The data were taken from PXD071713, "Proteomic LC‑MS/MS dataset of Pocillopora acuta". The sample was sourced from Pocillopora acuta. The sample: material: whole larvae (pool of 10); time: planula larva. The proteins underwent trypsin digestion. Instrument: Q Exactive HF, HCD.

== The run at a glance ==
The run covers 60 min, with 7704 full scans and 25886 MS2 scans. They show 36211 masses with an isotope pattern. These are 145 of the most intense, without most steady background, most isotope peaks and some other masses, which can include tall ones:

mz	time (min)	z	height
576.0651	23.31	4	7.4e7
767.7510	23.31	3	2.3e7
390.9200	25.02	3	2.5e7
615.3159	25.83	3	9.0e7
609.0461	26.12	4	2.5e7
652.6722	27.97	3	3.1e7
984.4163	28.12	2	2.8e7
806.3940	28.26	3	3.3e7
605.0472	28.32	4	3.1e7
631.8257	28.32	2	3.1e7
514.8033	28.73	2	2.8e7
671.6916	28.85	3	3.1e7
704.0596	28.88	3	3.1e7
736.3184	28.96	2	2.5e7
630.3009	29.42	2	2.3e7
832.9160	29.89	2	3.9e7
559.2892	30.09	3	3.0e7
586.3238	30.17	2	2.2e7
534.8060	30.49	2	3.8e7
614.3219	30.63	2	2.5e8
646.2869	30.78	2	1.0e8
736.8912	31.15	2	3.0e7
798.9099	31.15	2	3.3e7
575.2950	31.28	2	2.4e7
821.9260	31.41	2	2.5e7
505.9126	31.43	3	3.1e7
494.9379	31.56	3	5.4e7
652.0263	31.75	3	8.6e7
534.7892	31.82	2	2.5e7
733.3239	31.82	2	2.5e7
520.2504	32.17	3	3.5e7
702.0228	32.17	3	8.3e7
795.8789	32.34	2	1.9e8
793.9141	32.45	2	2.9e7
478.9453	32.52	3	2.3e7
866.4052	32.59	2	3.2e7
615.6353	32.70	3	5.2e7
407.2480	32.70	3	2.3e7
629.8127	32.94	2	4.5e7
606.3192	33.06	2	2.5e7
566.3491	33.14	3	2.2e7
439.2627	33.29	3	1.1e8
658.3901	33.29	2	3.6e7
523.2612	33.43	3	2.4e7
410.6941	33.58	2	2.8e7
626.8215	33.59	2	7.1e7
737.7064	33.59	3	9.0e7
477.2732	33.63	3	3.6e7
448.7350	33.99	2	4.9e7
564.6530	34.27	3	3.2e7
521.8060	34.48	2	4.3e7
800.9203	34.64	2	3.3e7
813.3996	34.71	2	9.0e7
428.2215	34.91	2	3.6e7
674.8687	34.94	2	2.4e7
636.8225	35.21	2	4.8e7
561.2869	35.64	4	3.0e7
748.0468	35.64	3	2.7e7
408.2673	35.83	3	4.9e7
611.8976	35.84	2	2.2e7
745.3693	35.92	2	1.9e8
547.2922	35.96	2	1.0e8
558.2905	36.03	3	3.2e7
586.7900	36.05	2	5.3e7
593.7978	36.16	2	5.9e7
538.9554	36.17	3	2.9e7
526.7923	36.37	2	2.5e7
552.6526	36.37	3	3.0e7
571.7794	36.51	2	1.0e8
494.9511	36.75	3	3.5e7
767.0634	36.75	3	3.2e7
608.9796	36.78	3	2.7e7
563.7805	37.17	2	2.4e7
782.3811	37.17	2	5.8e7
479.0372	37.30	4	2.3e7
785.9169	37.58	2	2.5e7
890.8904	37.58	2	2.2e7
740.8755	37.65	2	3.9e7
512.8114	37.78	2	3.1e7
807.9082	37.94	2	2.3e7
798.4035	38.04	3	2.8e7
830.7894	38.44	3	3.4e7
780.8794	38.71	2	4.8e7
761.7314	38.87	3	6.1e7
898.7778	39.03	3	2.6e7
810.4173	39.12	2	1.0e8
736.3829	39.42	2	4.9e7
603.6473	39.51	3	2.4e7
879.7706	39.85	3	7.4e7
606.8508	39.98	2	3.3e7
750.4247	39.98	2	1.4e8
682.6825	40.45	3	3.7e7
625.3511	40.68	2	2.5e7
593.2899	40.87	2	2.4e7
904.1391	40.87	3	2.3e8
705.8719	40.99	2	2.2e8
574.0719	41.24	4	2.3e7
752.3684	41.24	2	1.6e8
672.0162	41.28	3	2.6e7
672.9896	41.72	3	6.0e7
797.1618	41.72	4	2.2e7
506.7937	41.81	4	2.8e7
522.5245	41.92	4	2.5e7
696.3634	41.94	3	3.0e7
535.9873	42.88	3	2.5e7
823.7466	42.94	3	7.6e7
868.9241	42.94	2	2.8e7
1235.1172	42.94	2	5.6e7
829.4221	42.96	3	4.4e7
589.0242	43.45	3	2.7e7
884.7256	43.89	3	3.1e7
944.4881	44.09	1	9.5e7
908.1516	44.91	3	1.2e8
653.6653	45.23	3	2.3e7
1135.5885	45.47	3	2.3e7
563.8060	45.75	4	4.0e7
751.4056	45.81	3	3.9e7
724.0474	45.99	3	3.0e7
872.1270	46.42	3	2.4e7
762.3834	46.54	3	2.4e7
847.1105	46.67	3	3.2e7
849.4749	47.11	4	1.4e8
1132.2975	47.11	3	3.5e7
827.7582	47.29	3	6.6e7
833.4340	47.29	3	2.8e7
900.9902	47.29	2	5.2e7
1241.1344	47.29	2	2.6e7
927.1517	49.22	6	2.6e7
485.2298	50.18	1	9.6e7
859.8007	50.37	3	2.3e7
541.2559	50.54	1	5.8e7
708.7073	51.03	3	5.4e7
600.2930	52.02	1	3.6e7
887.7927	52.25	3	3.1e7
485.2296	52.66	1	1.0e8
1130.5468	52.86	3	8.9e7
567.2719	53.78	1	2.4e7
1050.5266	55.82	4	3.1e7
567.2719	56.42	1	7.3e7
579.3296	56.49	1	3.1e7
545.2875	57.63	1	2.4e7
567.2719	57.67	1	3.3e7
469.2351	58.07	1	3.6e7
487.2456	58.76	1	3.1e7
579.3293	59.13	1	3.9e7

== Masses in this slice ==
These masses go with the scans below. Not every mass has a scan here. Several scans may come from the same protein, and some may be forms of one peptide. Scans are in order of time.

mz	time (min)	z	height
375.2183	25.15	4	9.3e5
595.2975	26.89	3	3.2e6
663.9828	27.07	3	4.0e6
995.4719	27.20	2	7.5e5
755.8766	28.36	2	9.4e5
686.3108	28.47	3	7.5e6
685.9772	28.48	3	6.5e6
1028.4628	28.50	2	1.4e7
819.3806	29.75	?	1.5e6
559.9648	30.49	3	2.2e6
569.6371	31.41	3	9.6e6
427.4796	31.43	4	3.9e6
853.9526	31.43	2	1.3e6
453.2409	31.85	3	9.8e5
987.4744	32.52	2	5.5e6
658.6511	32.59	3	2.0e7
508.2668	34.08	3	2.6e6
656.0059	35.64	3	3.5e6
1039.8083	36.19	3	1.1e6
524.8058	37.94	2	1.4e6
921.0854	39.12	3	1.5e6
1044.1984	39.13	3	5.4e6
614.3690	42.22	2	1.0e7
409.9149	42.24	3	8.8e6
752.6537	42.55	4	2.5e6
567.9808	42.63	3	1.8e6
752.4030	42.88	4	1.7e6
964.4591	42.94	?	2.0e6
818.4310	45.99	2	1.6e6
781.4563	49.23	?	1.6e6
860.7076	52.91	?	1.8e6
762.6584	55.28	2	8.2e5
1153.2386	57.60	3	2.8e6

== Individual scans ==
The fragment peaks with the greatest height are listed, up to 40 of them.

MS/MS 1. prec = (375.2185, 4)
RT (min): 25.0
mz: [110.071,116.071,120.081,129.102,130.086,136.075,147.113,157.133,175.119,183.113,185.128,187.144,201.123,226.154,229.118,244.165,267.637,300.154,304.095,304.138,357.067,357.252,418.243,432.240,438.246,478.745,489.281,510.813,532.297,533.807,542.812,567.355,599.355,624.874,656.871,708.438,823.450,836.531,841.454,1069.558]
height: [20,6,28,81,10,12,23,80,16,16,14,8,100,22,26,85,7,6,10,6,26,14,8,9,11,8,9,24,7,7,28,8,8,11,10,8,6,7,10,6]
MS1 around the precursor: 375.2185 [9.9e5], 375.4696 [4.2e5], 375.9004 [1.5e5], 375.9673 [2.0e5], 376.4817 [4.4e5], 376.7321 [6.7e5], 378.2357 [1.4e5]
Labelled peaks: 147.113: y1 +K, 244.165: y2 +P, 357.252: y3 +L, 708.438: y6 +HTI, 836.531: y7 +K, 542.812: y9++ +TM[Oxidation], 599.355: y10++ +L, 656.871: y11++ +D, 438.246: y11+++, 185.128: b2 +AL, 300.154: b3 +D, 129.102: y1-H2O, 130.086: y1-NH3, 226.154: y2-H2O, 510.813: y9-CH4SO++, 533.807: y9-H2O++, 567.355: y10-CH4SO++, 157.133: a2, 201.123: int(LD-CO), 229.118: int(LD), 110.071: H immonium
ID: ALDLTM[Oxidation]KHTILPK picked at isotope +1
Estimated probability: 0.99
Protein: Cytochrome b-c1 complex subunit 7 (pdam_00007169, A0A3M6TEI6, Pocillopora damicornis)

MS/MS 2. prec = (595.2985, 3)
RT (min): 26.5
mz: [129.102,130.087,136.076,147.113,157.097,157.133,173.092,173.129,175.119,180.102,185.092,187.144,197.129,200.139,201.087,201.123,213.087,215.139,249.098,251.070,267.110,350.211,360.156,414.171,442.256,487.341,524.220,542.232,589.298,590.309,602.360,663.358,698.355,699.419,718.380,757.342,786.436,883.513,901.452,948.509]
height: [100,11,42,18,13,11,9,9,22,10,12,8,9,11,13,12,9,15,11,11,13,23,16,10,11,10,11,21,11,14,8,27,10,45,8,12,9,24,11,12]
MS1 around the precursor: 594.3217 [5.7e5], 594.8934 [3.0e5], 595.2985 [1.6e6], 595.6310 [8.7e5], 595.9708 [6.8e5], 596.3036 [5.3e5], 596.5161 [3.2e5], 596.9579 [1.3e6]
Labelled peaks: 175.119: y1 +R, 487.341: y4 +AIK, 602.360: y5 +D, 699.419: y6 +P, 350.211: y6++, 786.436: y7 +S, 883.513: y8 +P, 442.256: y8++, 267.110: b2 +EH, 414.171: b3 +F, 542.232: b4 +Q, 200.139: y3-NH3++, 249.098: b2-H2O, 524.220: b4-H2O, 589.298: prec-H2O+++, 360.156: int(PFD)
ID: EHFQPFDPSPDAIKR
Estimated probability: 0.99
Protein: Uncharacterized protein (pdam_00004022, A0A3M6TDW3, Pocillopora damicornis)

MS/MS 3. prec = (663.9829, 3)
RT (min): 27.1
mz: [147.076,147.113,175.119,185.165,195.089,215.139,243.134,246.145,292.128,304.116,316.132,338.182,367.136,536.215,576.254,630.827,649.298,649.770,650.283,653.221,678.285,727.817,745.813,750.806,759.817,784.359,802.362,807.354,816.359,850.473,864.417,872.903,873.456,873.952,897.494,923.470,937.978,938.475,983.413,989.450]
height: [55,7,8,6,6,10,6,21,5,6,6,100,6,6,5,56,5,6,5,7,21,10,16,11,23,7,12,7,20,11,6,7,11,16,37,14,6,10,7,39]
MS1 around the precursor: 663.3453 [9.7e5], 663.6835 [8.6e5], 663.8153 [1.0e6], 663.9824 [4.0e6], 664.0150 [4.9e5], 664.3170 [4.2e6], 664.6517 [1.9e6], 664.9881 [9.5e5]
Labelled peaks: 147.076: y1 +Q, 246.145: y2 +V, 195.089: b2 +HG, 367.136: b4 +GD, 653.221: b7 +NGD, 983.413: b10 +KTT, 576.254: b12++ +PA, 649.770: b13++ +M[Oxidation], 678.285: b14++ +G, 759.817: b15++ +Y, 816.359: b16++ +I, 872.903: b17++ +L, 750.806: b15-H2O++, 807.354: b16-H2O++, 316.132: int(PAM[Oxidation]), 536.215: int(PAM[Oxidation]GY), 649.298: int(PAM[Oxidation]GYI)
ID: HGGDNGDKTTPAM[Oxidation]GYILVQ
Estimated probability: 0.99
Protein: Fibrinogen C-terminal domain-containing protein (pdam_00018067, A0A3M6USX8, Pocillopora damicornis)

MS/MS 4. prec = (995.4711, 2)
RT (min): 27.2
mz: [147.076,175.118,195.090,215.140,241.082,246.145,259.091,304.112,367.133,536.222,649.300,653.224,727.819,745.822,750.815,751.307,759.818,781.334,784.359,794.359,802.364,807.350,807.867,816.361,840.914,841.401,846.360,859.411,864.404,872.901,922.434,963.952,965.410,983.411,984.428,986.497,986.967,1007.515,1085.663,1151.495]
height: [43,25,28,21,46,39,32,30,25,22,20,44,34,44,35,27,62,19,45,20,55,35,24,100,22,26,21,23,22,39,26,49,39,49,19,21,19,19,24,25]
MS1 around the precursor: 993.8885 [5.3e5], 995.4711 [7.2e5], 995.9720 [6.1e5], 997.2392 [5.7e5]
Same neutral mass as scan 3, in a different charge state and at about the same time. Shared peaks include scan 3's b4, b7, b10, b15++, b16++, b17++, y1 and y2.
Labelled peaks: 147.076: y1 +Q, 246.145: y2 +V, 1007.515: y9, 195.090: b2 +HG, 367.133: b4 +GD, 653.224: b7 +NGD, 781.334: b8 +K, 983.411: b10 +TT, 1151.495: b12 +PA, 759.818: b15++ +M[Oxidation]GY, 816.361: b16++ +I, 872.901: b17++ +L, 922.434: b18++ +V, 965.410: b10-H2O, 750.815: b15-H2O++, 751.307: b15-NH3++, 807.350: b16-H2O++, 864.404: b17-NH3++, 986.967: prec-NH3++, 649.300: int(PAM[Oxidation]GYI)
ID: HGGDNGDKTTPAM[Oxidation]GYILVQ
Estimated probability: 0.99
Protein: Fibrinogen C-terminal domain-containing protein (pdam_00018067, A0A3M6USX8, Pocillopora damicornis)

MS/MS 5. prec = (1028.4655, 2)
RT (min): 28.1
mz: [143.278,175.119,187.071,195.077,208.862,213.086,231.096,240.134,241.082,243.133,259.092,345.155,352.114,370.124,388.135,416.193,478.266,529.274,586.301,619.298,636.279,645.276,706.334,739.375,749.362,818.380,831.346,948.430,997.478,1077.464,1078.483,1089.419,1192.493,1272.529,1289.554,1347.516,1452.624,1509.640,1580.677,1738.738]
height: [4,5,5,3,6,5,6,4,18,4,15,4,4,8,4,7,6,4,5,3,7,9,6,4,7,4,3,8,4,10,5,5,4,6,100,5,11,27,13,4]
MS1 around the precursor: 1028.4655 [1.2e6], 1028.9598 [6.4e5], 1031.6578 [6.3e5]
Labelled peaks: 175.119: y1 +R, 619.298: y6, 706.334: y7 +S, 948.430: y9 +NQ, 1077.464: y10 +E, 1192.493: y11 +D, 1289.554: y12 +P, 645.276: y12++, 1452.624: y13 +Y, 1509.640: y14 +G, 1580.677: y15 +A, 1738.738: y17 +GT, 1272.529: y12-NH3, 636.279: y12-H2O++, 529.274: b6-H2O, 586.301: b7-H2O, 749.362: b8-H2O, 213.086: int(PD)
ID: IGFGTAGYPDENQSCGNVAR
Estimated probability: 0.90
Protein: Fibrinogen C-terminal domain-containing protein (pdam_00018067, A0A3M6USX8, Pocillopora damicornis)

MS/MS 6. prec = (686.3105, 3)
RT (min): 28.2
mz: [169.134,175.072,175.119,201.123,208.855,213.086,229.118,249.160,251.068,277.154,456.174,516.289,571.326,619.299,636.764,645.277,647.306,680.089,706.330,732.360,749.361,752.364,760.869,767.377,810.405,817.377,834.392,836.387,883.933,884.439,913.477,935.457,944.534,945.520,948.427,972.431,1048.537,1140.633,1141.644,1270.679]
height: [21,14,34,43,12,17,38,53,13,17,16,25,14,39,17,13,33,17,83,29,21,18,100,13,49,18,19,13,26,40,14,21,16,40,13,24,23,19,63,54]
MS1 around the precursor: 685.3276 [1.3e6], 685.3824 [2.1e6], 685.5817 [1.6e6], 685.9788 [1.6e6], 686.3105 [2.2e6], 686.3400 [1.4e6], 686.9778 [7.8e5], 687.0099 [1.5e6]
Labelled peaks: 175.119: y1 +R, 516.289: y5, 619.299: y6 +C, 706.330: y7 +S, 834.392: y8 +Q, 948.427: y9 +N, 645.277: y12++ +PDE, 767.377: b8, 636.764: y12-NH3++, 749.361: b8-H2O, 456.174: int(PDEN)
ID: IGFGTAGYPDENQSCGNVAR picked at isotope +1
Estimated probability: 0.90
Protein: Fibrinogen C-terminal domain-containing protein (pdam_00018067, A0A3M6USX8, Pocillopora damicornis)

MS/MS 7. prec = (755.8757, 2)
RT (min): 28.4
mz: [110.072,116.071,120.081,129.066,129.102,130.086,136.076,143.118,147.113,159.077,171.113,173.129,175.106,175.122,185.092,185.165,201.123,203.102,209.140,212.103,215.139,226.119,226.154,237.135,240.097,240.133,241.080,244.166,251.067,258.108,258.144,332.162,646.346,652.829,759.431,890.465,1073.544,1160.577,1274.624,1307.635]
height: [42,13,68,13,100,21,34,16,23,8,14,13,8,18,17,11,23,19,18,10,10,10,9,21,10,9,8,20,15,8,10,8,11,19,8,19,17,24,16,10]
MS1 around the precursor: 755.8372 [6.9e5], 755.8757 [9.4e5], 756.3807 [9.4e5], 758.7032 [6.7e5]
Labelled peaks: 147.113: y1 +K, 646.346: y5, 759.431: y6 +I, 1073.544: y9 +GEQ, 1160.577: y10 +S, 1307.635: y11 +F, 203.102: b2 +TT, 129.102: y1-H2O, 130.086: y1-NH3, 258.144: y2-H2O, 185.092: b2-H2O, 332.162: b3-H2O, 175.106: a2, 120.081: F immonium
ID: TTFSGEQIEQLEK picked at isotope +1
Estimated probability: 0.99
Protein: Paired domain-containing protein (pdam_00019284, A0A3M6UGD1, Pocillopora damicornis)

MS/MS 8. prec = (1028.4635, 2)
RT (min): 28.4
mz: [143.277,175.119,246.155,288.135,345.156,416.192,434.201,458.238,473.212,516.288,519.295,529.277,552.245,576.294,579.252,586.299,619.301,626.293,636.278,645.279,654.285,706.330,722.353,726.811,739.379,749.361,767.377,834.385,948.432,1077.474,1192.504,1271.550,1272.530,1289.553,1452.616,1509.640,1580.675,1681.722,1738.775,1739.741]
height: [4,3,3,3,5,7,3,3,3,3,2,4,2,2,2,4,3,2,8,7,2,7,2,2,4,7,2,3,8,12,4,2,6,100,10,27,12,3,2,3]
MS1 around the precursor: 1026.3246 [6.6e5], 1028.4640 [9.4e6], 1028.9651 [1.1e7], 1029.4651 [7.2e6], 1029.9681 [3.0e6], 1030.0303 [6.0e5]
The same precursor as scan 5 and at about the same time. Recurring here: scan 5's y9, y10, y11, y12, y12++, y13, y14 and y15.
Labelled peaks: 175.119: y1 +R, 246.155: y2 +A, 516.288: y5 +GNV, 619.301: y6 +C, 706.330: y7 +S, 834.385: y8 +Q, 948.432: y9 +N, 1077.474: y10 +E, 1192.504: y11 +D, 1289.553: y12 +P, 645.279: y12++, 1452.616: y13 +Y, 726.811: y13++, 1509.640: y14 +G, 1580.675: y15 +A, 1681.722: y16 +T, 767.377: b8, 1271.550: y12-H2O, 1272.530: y12-NH3, 636.278: y12-H2O++, 458.238: b5-H2O, 529.277: b6-H2O, 586.299: b7-H2O, 749.361: b8-H2O, 739.379: a8
ID: IGFGTAGYPDENQSCGNVAR
Estimated probability: 0.90
Protein: Fibrinogen C-terminal domain-containing protein (pdam_00018067, A0A3M6USX8, Pocillopora damicornis)

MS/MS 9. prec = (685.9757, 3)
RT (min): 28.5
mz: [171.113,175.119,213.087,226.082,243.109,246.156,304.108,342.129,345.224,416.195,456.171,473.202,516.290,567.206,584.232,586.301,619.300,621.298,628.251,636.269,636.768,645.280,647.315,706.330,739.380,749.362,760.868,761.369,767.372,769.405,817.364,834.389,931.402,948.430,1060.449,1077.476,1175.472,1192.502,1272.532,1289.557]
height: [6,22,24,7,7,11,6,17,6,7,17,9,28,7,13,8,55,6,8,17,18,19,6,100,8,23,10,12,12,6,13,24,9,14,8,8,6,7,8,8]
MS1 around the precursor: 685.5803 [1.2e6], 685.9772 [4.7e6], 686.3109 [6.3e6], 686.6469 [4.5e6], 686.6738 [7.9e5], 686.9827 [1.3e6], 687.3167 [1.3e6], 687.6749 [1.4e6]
The same neutral mass as scan 8, at another charge and at about the same time. Shared peaks include scan 8's y6, y7, y8, y9, y10, y11, y12 and y12++.
Labelled peaks: 175.119: y1 +R, 246.156: y2 +A, 345.224: y3 +V, 516.290: y5 +GN, 619.300: y6 +C, 706.330: y7 +S, 834.389: y8 +Q, 948.430: y9 +N, 1077.476: y10 +E, 1192.502: y11 +D, 1289.557: y12 +P, 645.280: y12++, 171.113: b2 +IG, 767.372: b8, 817.364: y8-NH3, 931.402: y9-NH3, 1060.449: y10-NH3, 1175.472: y11-NH3, 1272.532: y12-NH3, 636.269: y12-H2O++, 636.768: y12-NH3++, 586.301: b7-H2O, 749.362: b8-H2O, 739.380: a8, 213.087: int(PD), 243.109: int(NQ), 342.129: int(PDE), 456.171: int(PDEN), 584.232: int(PDENQ)
ID: IGFGTAGYPDENQSCGNVAR
Estimated probability: 0.90
Protein: Fibrinogen C-terminal domain-containing protein (pdam_00018067, A0A3M6USX8, Pocillopora damicornis)

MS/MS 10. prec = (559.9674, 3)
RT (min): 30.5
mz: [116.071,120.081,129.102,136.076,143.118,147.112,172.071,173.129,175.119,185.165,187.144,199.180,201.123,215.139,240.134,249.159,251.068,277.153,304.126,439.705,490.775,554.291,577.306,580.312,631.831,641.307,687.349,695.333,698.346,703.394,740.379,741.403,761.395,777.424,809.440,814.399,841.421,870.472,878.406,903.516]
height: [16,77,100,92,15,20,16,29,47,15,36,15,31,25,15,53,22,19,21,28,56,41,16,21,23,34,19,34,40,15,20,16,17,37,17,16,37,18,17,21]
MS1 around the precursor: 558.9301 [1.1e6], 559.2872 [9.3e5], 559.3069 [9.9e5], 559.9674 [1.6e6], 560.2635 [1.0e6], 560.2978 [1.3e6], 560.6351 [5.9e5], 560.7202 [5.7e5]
Labelled peaks: 175.119: y1 +R, 490.775: y7++, 761.395: y12++, 698.346: b6, 554.291: prec-NH3+++, 120.081: F immonium
ID: RLSPEDFNLRQFR
Estimated probability: 0.90
Protein: Cytochrome b-c1 complex subunit 7 (pdam_00007169, A0A3M6TEI6, Pocillopora damicornis)

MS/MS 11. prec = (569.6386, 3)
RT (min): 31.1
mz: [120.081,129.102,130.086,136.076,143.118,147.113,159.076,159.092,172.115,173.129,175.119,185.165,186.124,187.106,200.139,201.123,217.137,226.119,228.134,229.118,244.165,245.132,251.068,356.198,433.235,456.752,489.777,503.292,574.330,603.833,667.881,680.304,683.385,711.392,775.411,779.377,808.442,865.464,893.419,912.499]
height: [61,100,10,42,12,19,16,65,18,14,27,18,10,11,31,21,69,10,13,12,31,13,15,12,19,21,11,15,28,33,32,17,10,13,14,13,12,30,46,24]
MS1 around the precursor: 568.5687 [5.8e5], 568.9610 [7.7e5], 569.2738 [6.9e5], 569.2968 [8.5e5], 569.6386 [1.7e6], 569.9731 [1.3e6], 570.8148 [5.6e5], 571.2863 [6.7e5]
Labelled peaks: 175.119: y1 +R, 503.292: y4 +SLQ, 574.330: y5 +A, 711.392: y6 +H, 356.198: y6++, 808.442: y7 +P, 865.464: y8 +G, 433.235: y8++, 489.777: y9++ +I, 603.833: y11++ +DL, 667.881: y12++ +K, 159.076: a2, 159.092: W immonium
ID: DAWKDLIGPHASLQR
Estimated probability: 0.99
Protein: Fibrinogen C-terminal domain-containing protein (pdam_00018067, A0A3M6USX8, Pocillopora damicornis)

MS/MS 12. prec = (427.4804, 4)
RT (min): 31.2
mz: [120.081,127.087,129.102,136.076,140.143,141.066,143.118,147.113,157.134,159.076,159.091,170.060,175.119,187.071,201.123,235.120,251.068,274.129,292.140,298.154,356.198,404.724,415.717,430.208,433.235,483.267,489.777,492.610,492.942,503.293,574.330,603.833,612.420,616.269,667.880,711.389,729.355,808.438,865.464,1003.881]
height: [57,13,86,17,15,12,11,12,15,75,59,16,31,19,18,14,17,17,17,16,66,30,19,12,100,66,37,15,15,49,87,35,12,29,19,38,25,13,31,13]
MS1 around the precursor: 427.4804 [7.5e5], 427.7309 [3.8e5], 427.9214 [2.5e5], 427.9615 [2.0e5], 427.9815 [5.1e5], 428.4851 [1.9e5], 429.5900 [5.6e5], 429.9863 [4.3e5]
Same neutral mass as scan 11, in a different charge state and at about the same time. Shared peaks include scan 11's y6, y6++, y7, y8, y8++, y9++, y11++ and y12++.
Labelled peaks: 175.119: y1 +R, 503.293: y4 +SLQ, 574.330: y5 +A, 711.389: y6 +H, 356.198: y6++, 808.438: y7 +P, 404.724: y7++, 865.464: y8 +G, 433.235: y8++, 489.777: y9++ +I, 603.833: y11++ +DL, 667.880: y12++ +K, 187.071: b2 +DA, 616.269: b5 +WKD, 729.355: b6 +L, 159.076: a2, 201.123: int(SL), 235.120: int(PH), 292.140: int(GPH), 430.208: int(WKD), 159.091: W immonium
ID: DAWKDLIGPHASLQR
Estimated probability: 0.99
Protein: Fibrinogen C-terminal domain-containing protein (pdam_00018067, A0A3M6USX8, Pocillopora damicornis)

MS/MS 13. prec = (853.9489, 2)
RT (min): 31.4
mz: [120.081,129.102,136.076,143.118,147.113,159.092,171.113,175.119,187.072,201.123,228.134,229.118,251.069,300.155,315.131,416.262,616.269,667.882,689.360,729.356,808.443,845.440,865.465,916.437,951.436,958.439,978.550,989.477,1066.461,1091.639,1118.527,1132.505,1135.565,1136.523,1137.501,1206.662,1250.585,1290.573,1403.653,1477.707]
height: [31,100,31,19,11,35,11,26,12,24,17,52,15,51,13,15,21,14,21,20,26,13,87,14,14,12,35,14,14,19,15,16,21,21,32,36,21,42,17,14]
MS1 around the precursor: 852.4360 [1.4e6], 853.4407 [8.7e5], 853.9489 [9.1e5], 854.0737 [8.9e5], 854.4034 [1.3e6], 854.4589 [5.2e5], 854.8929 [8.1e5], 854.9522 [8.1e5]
The same neutral mass as scan 12, in a different charge state and at about the same time. Shared peaks include that scan's b2, b5, b6, y1, y7, y8 and y12++.
Labelled peaks: 175.119: y1 +R, 416.262: y3 +LQ, 808.443: y7, 865.465: y8 +G, 978.550: y9 +I, 1091.639: y10 +L, 1206.662: y11 +D, 667.882: y12++ +K, 187.072: b2 +DA, 616.269: b5 +WKD, 729.356: b6 +L, 845.440: prec-NH3++, 159.092: W immonium
ID: DAWKDLIGPHASLQR
Estimated probability: 0.99
Protein: Fibrinogen C-terminal domain-containing protein (pdam_00018067, A0A3M6USX8, Pocillopora damicornis)
Likely interfering peptide: LDAVDNTGEQLIGDEHYASDQIR (3+, m/z 853.74): 229.118: b2, 300.155: b3, 689.360: y6, 989.477: y8, 1118.527: y9, 1290.573: y11, 1403.653: y12

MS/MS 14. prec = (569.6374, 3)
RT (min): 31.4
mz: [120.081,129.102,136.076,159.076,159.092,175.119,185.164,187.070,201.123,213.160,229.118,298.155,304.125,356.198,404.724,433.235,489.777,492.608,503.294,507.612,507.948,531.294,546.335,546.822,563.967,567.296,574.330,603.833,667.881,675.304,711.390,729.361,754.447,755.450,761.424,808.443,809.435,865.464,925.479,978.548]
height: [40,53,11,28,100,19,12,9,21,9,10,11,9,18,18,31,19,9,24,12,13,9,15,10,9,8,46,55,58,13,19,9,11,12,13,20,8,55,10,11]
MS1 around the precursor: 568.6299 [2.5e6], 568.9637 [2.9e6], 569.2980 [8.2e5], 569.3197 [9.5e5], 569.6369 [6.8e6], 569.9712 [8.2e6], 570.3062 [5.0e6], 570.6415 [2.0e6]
The same neutral mass as scan 12, in a different charge state and at about the same time. Recurring here: scan 12's y6++, y7, y7++, y8, y8++, y9++, y11++ and y12++.
Labelled peaks: 175.119: y1 +R, 503.294: y4 +SLQ, 574.330: y5 +A, 711.390: y6 +H, 356.198: y6++, 808.443: y7 +P, 404.724: y7++, 865.464: y8 +G, 433.235: y8++, 978.548: y9 +I, 489.777: y9++, 603.833: y11++ +DL, 667.881: y12++ +K, 507.612: y13+++ +W, 531.294: y14+++ +A, 187.070: b2 +DA, 729.361: b6, 567.296: b10++, 159.076: a2, 563.967: prec-NH3+++, 201.123: int(SL), 229.118: int(DL), 159.092: W immonium, 507.948: y13+++ iso1
ID: DAWKDLIGPHASLQR
Estimated probability: 0.99
Protein: Fibrinogen C-terminal domain-containing protein (pdam_00018067, A0A3M6USX8, Pocillopora damicornis)

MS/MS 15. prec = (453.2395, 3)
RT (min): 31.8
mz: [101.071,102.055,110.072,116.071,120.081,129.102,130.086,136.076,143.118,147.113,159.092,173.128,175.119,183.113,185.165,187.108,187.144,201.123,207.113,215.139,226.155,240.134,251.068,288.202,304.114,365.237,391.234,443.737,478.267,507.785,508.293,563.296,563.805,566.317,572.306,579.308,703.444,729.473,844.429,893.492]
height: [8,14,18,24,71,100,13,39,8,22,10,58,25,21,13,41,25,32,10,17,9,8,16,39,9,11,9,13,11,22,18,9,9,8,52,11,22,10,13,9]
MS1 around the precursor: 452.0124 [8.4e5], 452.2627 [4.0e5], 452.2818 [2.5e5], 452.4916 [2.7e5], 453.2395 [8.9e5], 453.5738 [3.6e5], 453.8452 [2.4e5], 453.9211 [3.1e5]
Labelled peaks: 147.113: y1 +K, 478.267: y4 +PFS, 579.308: y5 +T, 893.492: y7 +WK, 201.123: b2 +LS, 129.102: y1-H2O, 130.086: y1-NH3, 183.113: b2-H2O, 173.128: a2, 120.081: F immonium, 136.076: Y immonium, 159.092: W immonium
ID: LSTYWKTPFSK
Estimated probability: 0.90
Protein: Fibrinogen C-terminal domain-containing protein (pdam_00018067, A0A3M6USX8, Pocillopora damicornis)

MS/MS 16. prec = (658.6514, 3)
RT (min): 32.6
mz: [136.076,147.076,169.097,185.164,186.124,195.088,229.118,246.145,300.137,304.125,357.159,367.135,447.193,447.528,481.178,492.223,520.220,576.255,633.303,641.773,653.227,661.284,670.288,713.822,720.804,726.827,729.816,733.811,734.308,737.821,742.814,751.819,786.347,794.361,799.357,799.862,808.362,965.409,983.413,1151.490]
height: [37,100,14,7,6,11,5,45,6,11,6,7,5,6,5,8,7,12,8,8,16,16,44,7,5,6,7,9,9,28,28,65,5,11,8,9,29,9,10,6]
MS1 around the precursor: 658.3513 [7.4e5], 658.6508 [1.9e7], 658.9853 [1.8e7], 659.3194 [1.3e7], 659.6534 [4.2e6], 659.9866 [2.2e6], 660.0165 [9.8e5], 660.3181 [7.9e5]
Compared with scan 3, the neutral mass is about 15.99 Da lighter. Shared peaks include that scan's b2, b4, b7, b10, b12++, y1 and y2. Moved by the same mass, divided by the ion's charge: that scan's b13++ to 641.773, b14++ to 670.288, b15++ to 751.819, b16++ to 808.362.
Labelled peaks: 147.076: y1 +Q, 246.145: y2 +V, 195.088: b2 +HG, 367.135: b4 +GD, 481.178: b5 +N, 653.227: b7 +GD, 983.413: b10 +KTT, 576.255: b12++ +PA, 641.773: b13++ +M, 670.288: b14++ +G, 751.819: b15++ +Y, 808.362: b16++ +I, 229.118: y2-NH3, 965.409: b10-H2O, 661.284: b14-H2O++, 742.814: b15-H2O++, 799.357: b16-H2O++, 169.097: int(PA), 300.137: int(PAM), 357.159: int(PAMG), 520.220: int(PAMGY), 633.303: int(PAMGYI), 136.076: Y immonium, 799.862: b16-H2O++ iso1
ID: HGGDNGDKTTPAMGYILVQ
Estimated probability: 0.99
Protein: Fibrinogen C-terminal domain-containing protein (pdam_00018067, A0A3M6USX8, Pocillopora damicornis)

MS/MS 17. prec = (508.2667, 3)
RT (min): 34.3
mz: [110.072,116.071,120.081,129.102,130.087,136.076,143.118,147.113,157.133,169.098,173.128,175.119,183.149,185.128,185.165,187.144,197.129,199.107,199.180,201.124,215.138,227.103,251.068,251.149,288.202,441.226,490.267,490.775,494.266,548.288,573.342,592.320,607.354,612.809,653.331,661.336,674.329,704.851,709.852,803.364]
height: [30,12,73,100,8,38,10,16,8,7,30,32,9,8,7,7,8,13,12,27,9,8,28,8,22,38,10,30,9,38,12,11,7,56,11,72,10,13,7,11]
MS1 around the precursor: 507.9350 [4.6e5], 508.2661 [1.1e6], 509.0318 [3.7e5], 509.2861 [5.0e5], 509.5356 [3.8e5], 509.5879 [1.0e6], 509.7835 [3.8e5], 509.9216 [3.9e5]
Labelled peaks: 175.119: y1 +R, 490.775: y7++, 548.288: y8++ +D, 612.809: y9++ +E, 661.336: y10++ +P, 441.226: y10+++, 704.851: y11++ +S, 201.124: b2 +LS, 803.364: b7, 173.128: a2, 199.107: int(PE-CO), 227.103: int(PE), 120.081: F immonium
ID: LSPEDFNLRQFR picked at isotope +1
Estimated probability: 0.99
Protein: Cytochrome b-c1 complex subunit 7 (pdam_00007169, A0A3M6TEI6, Pocillopora damicornis)

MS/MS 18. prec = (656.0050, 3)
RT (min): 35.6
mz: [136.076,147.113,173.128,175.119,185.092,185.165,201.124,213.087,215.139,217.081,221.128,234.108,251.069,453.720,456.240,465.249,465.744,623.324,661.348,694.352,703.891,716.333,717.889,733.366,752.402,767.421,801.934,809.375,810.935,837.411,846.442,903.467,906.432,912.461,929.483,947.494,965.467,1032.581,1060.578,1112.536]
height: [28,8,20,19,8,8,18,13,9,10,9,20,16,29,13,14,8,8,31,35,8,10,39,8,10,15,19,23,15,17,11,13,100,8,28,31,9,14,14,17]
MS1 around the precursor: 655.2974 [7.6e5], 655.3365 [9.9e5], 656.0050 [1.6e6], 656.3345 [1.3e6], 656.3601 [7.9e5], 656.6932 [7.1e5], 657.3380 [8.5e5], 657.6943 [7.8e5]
Labelled peaks: 175.119: y1 +R, 694.352: y5, 809.375: y6 +D, 906.432: y7 +P, 453.720: y7++, 733.366: b6, 846.442: b7 +L, 947.494: b8 +T, 1060.578: b9 +I, 716.333: b6-NH3, 929.483: b8-H2O, 465.249: b8-H2O++, 1032.581: a9, 185.092: int(PD-CO), 213.087: int(PD), 215.139: int(LT), 136.076: Y immonium
ID: QGYRVELTIPDYNLER
Estimated probability: 0.90
Protein: CUB domain-containing protein (PMEA_00011849, A0AAU9WT13, Pocillopora meandrina)

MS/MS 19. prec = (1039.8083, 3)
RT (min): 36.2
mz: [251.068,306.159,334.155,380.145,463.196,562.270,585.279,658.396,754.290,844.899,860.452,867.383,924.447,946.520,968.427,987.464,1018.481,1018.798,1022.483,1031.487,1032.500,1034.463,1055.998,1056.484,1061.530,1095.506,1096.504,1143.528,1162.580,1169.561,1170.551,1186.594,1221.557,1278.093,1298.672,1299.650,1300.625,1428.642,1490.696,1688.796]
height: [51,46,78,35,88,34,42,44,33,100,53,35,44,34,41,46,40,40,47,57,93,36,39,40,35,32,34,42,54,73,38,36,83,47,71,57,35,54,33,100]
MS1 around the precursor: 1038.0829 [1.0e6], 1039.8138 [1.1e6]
Labelled peaks: 658.396: y5, 860.452: y7 +SD, 1032.500: y9 +GD, 1169.561: y10 +H, 585.279: y10++, 1490.696: y13 +GTY, 1688.796: y15 +PT, 844.899: y15++, 987.464: y18++ +GID, 1055.998: y19++ +H, 1221.557: y22++ +SDE, 1278.093: y23++ +I, 334.155: b2 +FW, 463.196: b3 +E, 562.270: b4 +V, 1143.528: b9, 1428.642: b12 +GID, 306.159: a2
ID: FWEVISDEHGIDPTGTYHGDSDLQLER picked at isotope +1
Estimated probability: 0.90
Protein: Tubulin beta chain (PMEA_00001030, A0AAU9VKQ1, Pocillopora meandrina)

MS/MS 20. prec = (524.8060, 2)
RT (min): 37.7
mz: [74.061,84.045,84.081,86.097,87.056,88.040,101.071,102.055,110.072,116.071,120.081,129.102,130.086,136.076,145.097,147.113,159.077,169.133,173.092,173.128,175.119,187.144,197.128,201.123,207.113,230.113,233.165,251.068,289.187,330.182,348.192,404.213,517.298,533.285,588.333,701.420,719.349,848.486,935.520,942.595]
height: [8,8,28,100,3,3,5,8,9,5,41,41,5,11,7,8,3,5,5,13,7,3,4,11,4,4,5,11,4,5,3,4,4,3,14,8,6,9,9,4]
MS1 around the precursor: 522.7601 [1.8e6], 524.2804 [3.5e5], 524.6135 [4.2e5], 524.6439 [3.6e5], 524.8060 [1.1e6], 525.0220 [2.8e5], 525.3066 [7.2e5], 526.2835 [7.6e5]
Labelled peaks: 147.113: y1 +K, 289.187: y3 +AA, 404.213: y4 +D, 517.298: y5 +L, 588.333: y6 +A, 701.420: y7 +L, 848.486: y8 +F, 935.520: y9 +S, 201.123: b2 +IS, 348.192: b3 +F, 129.102: y1-H2O, 130.086: y1-NH3, 330.182: b3-H2O, 173.128: a2, 84.081: K-NH3 immonium, 86.097: L/I immonium, 88.040: D immonium, 120.081: F immonium
ID: ISFLALDAAK
Estimated probability: 0.99
Protein: ATP synthase subunit (PMEA_00023055, A0AAU9XG43, Pocillopora meandrina)

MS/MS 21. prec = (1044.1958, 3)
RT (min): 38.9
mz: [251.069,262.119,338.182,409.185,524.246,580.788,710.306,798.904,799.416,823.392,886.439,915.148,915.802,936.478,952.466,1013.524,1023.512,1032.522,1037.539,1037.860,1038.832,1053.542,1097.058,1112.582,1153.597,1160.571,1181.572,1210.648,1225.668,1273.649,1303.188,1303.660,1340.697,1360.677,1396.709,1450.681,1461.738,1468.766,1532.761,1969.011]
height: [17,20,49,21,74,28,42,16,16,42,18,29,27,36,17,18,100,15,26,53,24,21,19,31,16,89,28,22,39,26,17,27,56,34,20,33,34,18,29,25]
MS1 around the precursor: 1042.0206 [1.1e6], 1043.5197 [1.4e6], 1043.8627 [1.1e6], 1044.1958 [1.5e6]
Labelled peaks: 338.182: y2 +YR, 524.246: y4 +GE, 710.306: y6 +AD, 823.392: y7 +I, 936.478: y8 +L, 1023.512: y9 +S, 1160.571: y10 +H, 580.788: y10++, 1273.649: y11 +L, 1360.677: y12 +S, 1461.738: y13 +T, 1532.761: y14 +A, 952.466: y17++ +DQQ, 1013.524: b9, 1112.582: b10 +V, 1225.668: b11 +I, 1340.697: b12 +D, 1468.766: b13 +Q, 798.904: b14++ +Q, 1969.011: b18, 1053.542: b19++ +H, 1097.058: b20++ +S, 1153.597: b21++ +L, 1303.188: b24++ +IAD, 886.439: y16-NH3++, 1037.539: prec-H2O+++, 1037.860: prec-NH3+++
ID: VGNDPVRFQVIDQQATSLHSLIADGEYR picked at isotope +2
Estimated probability: 0.99
Protein: Fibrinogen C-terminal domain-containing protein (pdam_00018067, A0A3M6USX8, Pocillopora damicornis)

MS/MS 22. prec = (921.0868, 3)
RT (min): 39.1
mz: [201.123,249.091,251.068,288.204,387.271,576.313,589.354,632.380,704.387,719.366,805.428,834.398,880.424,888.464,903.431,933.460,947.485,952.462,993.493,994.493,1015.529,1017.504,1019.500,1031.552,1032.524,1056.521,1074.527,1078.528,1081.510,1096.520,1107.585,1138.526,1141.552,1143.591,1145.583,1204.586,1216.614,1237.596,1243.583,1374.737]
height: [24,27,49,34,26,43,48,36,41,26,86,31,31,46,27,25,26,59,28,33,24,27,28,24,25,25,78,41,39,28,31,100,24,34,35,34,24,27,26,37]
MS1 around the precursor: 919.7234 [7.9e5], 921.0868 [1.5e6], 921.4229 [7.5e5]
Labelled peaks: 288.204: y2 +IR, 387.271: y3 +V, 589.354: y5 +CV, 704.387: y6 +D, 805.428: y7 +T, 952.462: y8 +M[+15.9949], 1081.510: y9 +E, 1138.526: y10 +G, 933.460: b9, 1096.520: b10 +Y, 1243.583: b11 +F, 888.464: y8-CH4SO, 1017.504: y9-CH4SO, 1074.527: y10-CH4SO, 1237.596: y11-CH4SO
ID: STSDEALKTYFESYGEM[+15.9949]TDCVVIR picked at isotope +1
Estimated probability: 0.90
Protein: RRM domain-containing protein (pdam_00021297, A0A3M6V6D8, Pocillopora damicornis)

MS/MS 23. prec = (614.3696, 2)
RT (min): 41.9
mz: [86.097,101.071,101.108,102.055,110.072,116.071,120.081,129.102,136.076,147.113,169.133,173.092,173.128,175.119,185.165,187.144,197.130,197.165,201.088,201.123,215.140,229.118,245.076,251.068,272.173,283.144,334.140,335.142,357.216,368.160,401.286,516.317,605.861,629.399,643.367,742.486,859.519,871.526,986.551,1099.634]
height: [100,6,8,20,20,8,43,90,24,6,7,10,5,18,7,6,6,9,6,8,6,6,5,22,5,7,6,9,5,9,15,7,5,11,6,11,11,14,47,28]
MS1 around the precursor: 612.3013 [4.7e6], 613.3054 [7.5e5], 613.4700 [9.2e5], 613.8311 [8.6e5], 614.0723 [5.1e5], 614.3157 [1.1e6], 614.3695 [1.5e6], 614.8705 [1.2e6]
Labelled peaks: 175.119: y1 +R, 401.286: y3 +LI, 516.317: y4 +D, 629.399: y5 +L, 742.486: y6 +L, 871.526: y7 +E, 986.551: y8 +D, 1099.634: y9 +L, 357.216: b3 +KLD, 101.108: a1, 605.861: prec-NH3++, 201.123: int(LD-CO), 229.118: int(LD), 245.076: int(DE), 86.097: L/I immonium, 102.055: E immonium
ID: KLDELLDLIR
Estimated probability: 0.99
Protein: a variant or close relative of Fibrinogen C-terminal domain-containing protein (pdam_00018067, A0A3M6USX8, Pocillopora damicornis)

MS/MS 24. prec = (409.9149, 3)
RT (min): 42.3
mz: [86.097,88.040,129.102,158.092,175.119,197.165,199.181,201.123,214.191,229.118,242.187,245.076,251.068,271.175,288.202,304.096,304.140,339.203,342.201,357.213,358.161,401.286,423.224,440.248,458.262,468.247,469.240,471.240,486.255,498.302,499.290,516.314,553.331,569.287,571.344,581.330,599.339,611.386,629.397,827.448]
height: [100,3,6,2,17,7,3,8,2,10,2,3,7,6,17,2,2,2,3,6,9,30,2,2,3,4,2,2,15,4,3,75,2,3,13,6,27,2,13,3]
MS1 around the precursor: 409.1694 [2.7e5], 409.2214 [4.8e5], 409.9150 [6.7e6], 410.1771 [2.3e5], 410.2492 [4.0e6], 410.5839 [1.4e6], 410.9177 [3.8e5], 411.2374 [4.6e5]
The same neutral mass as scan 23, at another charge and at about the same time. Shared peaks include that scan's b3, y1, y3, y4 and y5.
Labelled peaks: 175.119: y1 +R, 288.202: y2 +I, 401.286: y3 +L, 516.314: y4 +D, 629.397: y5 +L, 242.187: b2 +KL, 357.213: b3 +D, 486.255: b4 +E, 599.339: b5 +L, 827.448: b7 +LD, 158.092: y1-NH3, 271.175: y2-NH3, 498.302: y4-H2O, 499.290: y4-NH3, 611.386: y5-H2O, 339.203: b3-H2O, 468.247: b4-H2O, 581.330: b5-H2O, 214.191: a2, 458.262: a4, 571.344: a5, 201.123: int(LD-CO), 229.118: int(LD), 245.076: int(DE), 342.201: int(LLD), 358.161: int(LDE), 86.097: L/I immonium, 88.040: D immonium
ID: KLDELLDLIR
Estimated probability: 0.99
Protein: a variant or close relative of Fibrinogen C-terminal domain-containing protein (pdam_00018067, A0A3M6USX8, Pocillopora damicornis)

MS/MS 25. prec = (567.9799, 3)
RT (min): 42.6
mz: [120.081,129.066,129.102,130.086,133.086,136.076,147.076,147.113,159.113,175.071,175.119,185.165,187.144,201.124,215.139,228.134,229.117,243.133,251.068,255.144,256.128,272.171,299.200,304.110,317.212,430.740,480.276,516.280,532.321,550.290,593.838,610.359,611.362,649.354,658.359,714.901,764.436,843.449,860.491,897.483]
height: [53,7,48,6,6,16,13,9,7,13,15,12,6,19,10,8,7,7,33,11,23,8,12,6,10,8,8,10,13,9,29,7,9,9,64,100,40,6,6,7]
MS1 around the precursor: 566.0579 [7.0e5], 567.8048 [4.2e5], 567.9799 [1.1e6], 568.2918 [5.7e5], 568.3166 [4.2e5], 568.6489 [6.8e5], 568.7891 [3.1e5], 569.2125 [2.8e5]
Labelled peaks: 175.119: y1 +R, 272.171: y2 +P, 532.321: y4 +FL, 430.740: y7++ +GRD, 480.276: y8++ +V, 593.838: y10++ +NL, 658.359: y11++ +E, 714.901: y12++ +L, 764.436: y13++ +V, 175.071: b2 +SS, 255.144: y2-NH3, 843.449: y7-NH3, 649.354: y11-H2O++, 256.128: b3-H2O, 147.076: a2, 215.139: int(LE-CO), 228.134: int(NL), 243.133: int(LE), 120.081: F immonium
ID: SSVLENLVGRDFLPR
Estimated probability: 0.99
Protein: Uncharacterized protein (pdam_00001459, A0A3M6V420, Pocillopora damicornis)

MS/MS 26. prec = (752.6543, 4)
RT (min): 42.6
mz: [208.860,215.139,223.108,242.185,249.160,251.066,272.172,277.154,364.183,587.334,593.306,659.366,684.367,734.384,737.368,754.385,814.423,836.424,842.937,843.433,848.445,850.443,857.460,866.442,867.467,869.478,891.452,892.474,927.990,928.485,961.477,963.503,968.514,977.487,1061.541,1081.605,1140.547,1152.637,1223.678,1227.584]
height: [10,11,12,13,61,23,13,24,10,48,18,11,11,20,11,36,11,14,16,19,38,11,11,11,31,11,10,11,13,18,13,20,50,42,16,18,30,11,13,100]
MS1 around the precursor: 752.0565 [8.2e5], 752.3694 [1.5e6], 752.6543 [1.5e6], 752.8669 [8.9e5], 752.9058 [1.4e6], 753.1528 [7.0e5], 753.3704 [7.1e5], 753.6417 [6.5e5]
Labelled peaks: 754.385: y6, 867.467: y7 +L, 968.514: y8 +T, 1081.605: y9 +L, 1152.637: y10 +A, 1223.678: y11 +A, 242.185: b2 +LK, 866.442: b8, 1227.584: b11 +FVD, 842.937: b15++, 892.474: b16++ +V, 927.990: b17++ +A, 963.503: b18++ +A, 737.368: y6-NH3, 850.443: y7-NH3, 848.445: b8-H2O, 215.139: int(LT), 843.433: b15++ iso1, 928.485: b17++ iso1
ID: LKGFGYAEFVDKESLVAALTLNNEHLK picked at isotope +1
Estimated probability: 0.90
Protein: RRM domain-containing protein (pdam_00021476, A0A3M6TCV5, Pocillopora damicornis)

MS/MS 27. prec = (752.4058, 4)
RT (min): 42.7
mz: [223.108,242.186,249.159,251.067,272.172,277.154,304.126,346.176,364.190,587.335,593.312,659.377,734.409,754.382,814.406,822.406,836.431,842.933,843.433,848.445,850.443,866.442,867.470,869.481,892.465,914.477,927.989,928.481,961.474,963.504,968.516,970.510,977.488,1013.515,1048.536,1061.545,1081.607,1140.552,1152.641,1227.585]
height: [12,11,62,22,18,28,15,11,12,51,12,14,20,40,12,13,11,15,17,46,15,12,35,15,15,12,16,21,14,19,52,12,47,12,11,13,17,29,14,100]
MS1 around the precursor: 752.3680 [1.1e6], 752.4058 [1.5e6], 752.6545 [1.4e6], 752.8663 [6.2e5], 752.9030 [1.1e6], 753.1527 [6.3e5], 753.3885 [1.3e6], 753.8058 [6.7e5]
Labelled peaks: 754.382: y6, 867.470: y7 +L, 968.516: y8 +T, 1081.607: y9 +L, 1152.641: y10 +A, 242.186: b2 +LK, 866.442: b8, 1013.515: b9 +F, 1227.585: b11 +VD, 842.933: b15++, 892.465: b16++ +V, 927.989: b17++ +A, 963.504: b18++ +A, 850.443: y7-NH3, 848.445: b8-H2O, 843.433: b15++ iso1
ID: LKGFGYAEFVDKESLVAALTLNNEHLK
Estimated probability: 0.90
Protein: RRM domain-containing protein (pdam_00021476, A0A3M6TCV5, Pocillopora damicornis)

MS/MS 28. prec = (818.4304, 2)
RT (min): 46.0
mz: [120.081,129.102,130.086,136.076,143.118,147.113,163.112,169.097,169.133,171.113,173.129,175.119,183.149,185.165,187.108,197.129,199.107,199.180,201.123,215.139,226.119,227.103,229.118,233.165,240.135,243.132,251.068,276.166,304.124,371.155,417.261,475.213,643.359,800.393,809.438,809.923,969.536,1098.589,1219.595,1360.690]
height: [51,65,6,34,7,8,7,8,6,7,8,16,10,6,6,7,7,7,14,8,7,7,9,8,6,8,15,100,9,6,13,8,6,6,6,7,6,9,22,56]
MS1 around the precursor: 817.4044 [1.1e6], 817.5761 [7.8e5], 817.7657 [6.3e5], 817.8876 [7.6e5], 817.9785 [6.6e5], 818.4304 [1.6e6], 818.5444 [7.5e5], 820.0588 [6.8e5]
Labelled peaks: 175.119: y1 +R, 276.166: y2 +T, 1219.595: y10, 417.261: b3 +IFR, 643.359: b5 +PE, 1098.589: b9, 1360.690: b11 +FD, 233.165: a2, 809.923: prec-NH3++, 199.107: int(PE-CO), 201.123: int(EV-CO), 215.139: int(IE-CO), 227.103: int(PE), 229.118: int(EV), 243.132: int(IE), 120.081: F immonium
ID: IFRPEVNIEFDTR
Estimated probability: 0.99
Protein: L-tryptophan decarboxylase PsiD-like domain-containing protein (PMEA_00021086, A0AAU9XCW9, Pocillopora meandrina)

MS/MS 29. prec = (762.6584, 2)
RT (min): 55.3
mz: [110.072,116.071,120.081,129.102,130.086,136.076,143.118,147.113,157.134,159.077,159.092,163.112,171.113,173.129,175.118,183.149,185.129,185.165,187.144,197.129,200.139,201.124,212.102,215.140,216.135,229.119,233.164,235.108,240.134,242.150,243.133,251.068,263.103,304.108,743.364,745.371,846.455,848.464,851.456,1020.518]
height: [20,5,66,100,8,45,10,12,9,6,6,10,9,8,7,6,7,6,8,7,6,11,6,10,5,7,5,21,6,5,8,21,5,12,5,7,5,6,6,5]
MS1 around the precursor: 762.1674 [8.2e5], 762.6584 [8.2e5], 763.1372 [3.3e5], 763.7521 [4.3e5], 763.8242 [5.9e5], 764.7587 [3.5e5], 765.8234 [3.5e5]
Labelled peaks: no ion series assigned
ID: no confident match

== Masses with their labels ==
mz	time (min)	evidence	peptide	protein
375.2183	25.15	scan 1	ALDLTM[Oxidation]KHTILPK picked at isotope +1	Cytochrome b-c1 complex subunit 7 (A0A3M6TEI6)
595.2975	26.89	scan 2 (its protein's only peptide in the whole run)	EHFQPFDPSPDAIKR	Uncharacterized protein (A0A3M6TDW3) (rests on one peptide)
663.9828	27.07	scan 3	HGGDNGDKTTPAM[Oxidation]GYILVQ	Fibrinogen C-terminal domain-containing protein (A0A3M6USX8)
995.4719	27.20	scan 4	HGGDNGDKTTPAM[Oxidation]GYILVQ	Fibrinogen C-terminal domain-containing protein (A0A3M6USX8)
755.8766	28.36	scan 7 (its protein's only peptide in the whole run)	TTFSGEQIEQLEK picked at isotope +1	Paired domain-containing protein (A0A3M6UGD1) (rests on one peptide)
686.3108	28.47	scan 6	IGFGTAGYPDENQSCGNVAR picked at isotope +1	Fibrinogen C-terminal domain-containing protein (A0A3M6USX8)
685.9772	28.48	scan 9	IGFGTAGYPDENQSCGNVAR	Fibrinogen C-terminal domain-containing protein (A0A3M6USX8)
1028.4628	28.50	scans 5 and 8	IGFGTAGYPDENQSCGNVAR	Fibrinogen C-terminal domain-containing protein (A0A3M6USX8)
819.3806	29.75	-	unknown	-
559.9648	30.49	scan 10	RLSPEDFNLRQFR	Cytochrome b-c1 complex subunit 7 (A0A3M6TEI6)
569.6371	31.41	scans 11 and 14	DAWKDLIGPHASLQR	Fibrinogen C-terminal domain-containing protein (A0A3M6USX8)
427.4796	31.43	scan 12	DAWKDLIGPHASLQR	Fibrinogen C-terminal domain-containing protein (A0A3M6USX8)
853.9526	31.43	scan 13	DAWKDLIGPHASLQR	Fibrinogen C-terminal domain-containing protein (A0A3M6USX8)
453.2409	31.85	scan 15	LSTYWKTPFSK	Fibrinogen C-terminal domain-containing protein (A0A3M6USX8)
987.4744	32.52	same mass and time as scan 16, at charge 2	HGGDNGDKTTPAMGYILVQ	Fibrinogen C-terminal domain-containing protein (A0A3M6USX8)
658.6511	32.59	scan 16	HGGDNGDKTTPAMGYILVQ	Fibrinogen C-terminal domain-containing protein (A0A3M6USX8)
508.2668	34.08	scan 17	LSPEDFNLRQFR picked at isotope +1	Cytochrome b-c1 complex subunit 7 (A0A3M6TEI6)
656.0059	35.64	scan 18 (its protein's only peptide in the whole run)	QGYRVELTIPDYNLER	CUB domain-containing protein (A0AAU9WT13) (rests on one peptide)
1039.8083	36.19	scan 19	FWEVISDEHGIDPTGTYHGDSDLQLER picked at isotope +1	Tubulin beta chain (A0AAU9VKQ1)
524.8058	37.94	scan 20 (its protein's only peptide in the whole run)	ISFLALDAAK	ATP synthase subunit (A0AAU9XG43) (rests on one peptide)
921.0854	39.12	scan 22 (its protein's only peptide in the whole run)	STSDEALKTYFESYGEM[+15.9949]TDCVVIR picked at isotope +1	RRM domain-containing protein (A0A3M6V6D8) (rests on one peptide)
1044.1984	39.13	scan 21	VGNDPVRFQVIDQQATSLHSLIADGEYR picked at isotope +2	Fibrinogen C-terminal domain-containing protein (A0A3M6USX8)
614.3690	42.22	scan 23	KLDELLDLIR	a variant or close relative of Fibrinogen C-terminal domain-containing protein (A0A3M6USX8)
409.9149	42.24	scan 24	KLDELLDLIR	a variant or close relative of Fibrinogen C-terminal domain-containing protein (A0A3M6USX8)
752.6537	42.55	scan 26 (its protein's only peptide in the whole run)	LKGFGYAEFVDKESLVAALTLNNEHLK picked at isotope +1	RRM domain-containing protein (A0A3M6TCV5) (rests on one peptide)
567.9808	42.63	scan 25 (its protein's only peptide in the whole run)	SSVLENLVGRDFLPR	Uncharacterized protein (A0A3M6V420) (rests on one peptide)
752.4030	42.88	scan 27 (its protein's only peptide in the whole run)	LKGFGYAEFVDKESLVAALTLNNEHLK	RRM domain-containing protein (A0A3M6TCV5) (rests on one peptide)
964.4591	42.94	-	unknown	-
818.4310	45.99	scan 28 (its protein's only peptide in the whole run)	IFRPEVNIEFDTR	L-tryptophan decarboxylase PsiD-like domain-containing protein (A0AAU9XCW9) (rests on one peptide)
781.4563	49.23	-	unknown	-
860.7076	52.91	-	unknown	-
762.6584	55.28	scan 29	unknown	-
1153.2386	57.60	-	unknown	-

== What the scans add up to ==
- Scans 1, 10 and 17: 3 peptides of Cytochrome b-c1 complex subunit 7 (pdam_00007169, A0A3M6TEI6, Pocillopora damicornis). These scans cover residues 56-68 and 72-84 of its 117 residues.
- Scans 3, 4, 5, 6, 8, 9, 11, 12, 13, 14, 15, 16, 21, 23 and 24: 6 peptides of Fibrinogen C-terminal domain-containing protein (pdam_00018067, A0A3M6USX8, Pocillopora damicornis) or of its close relatives.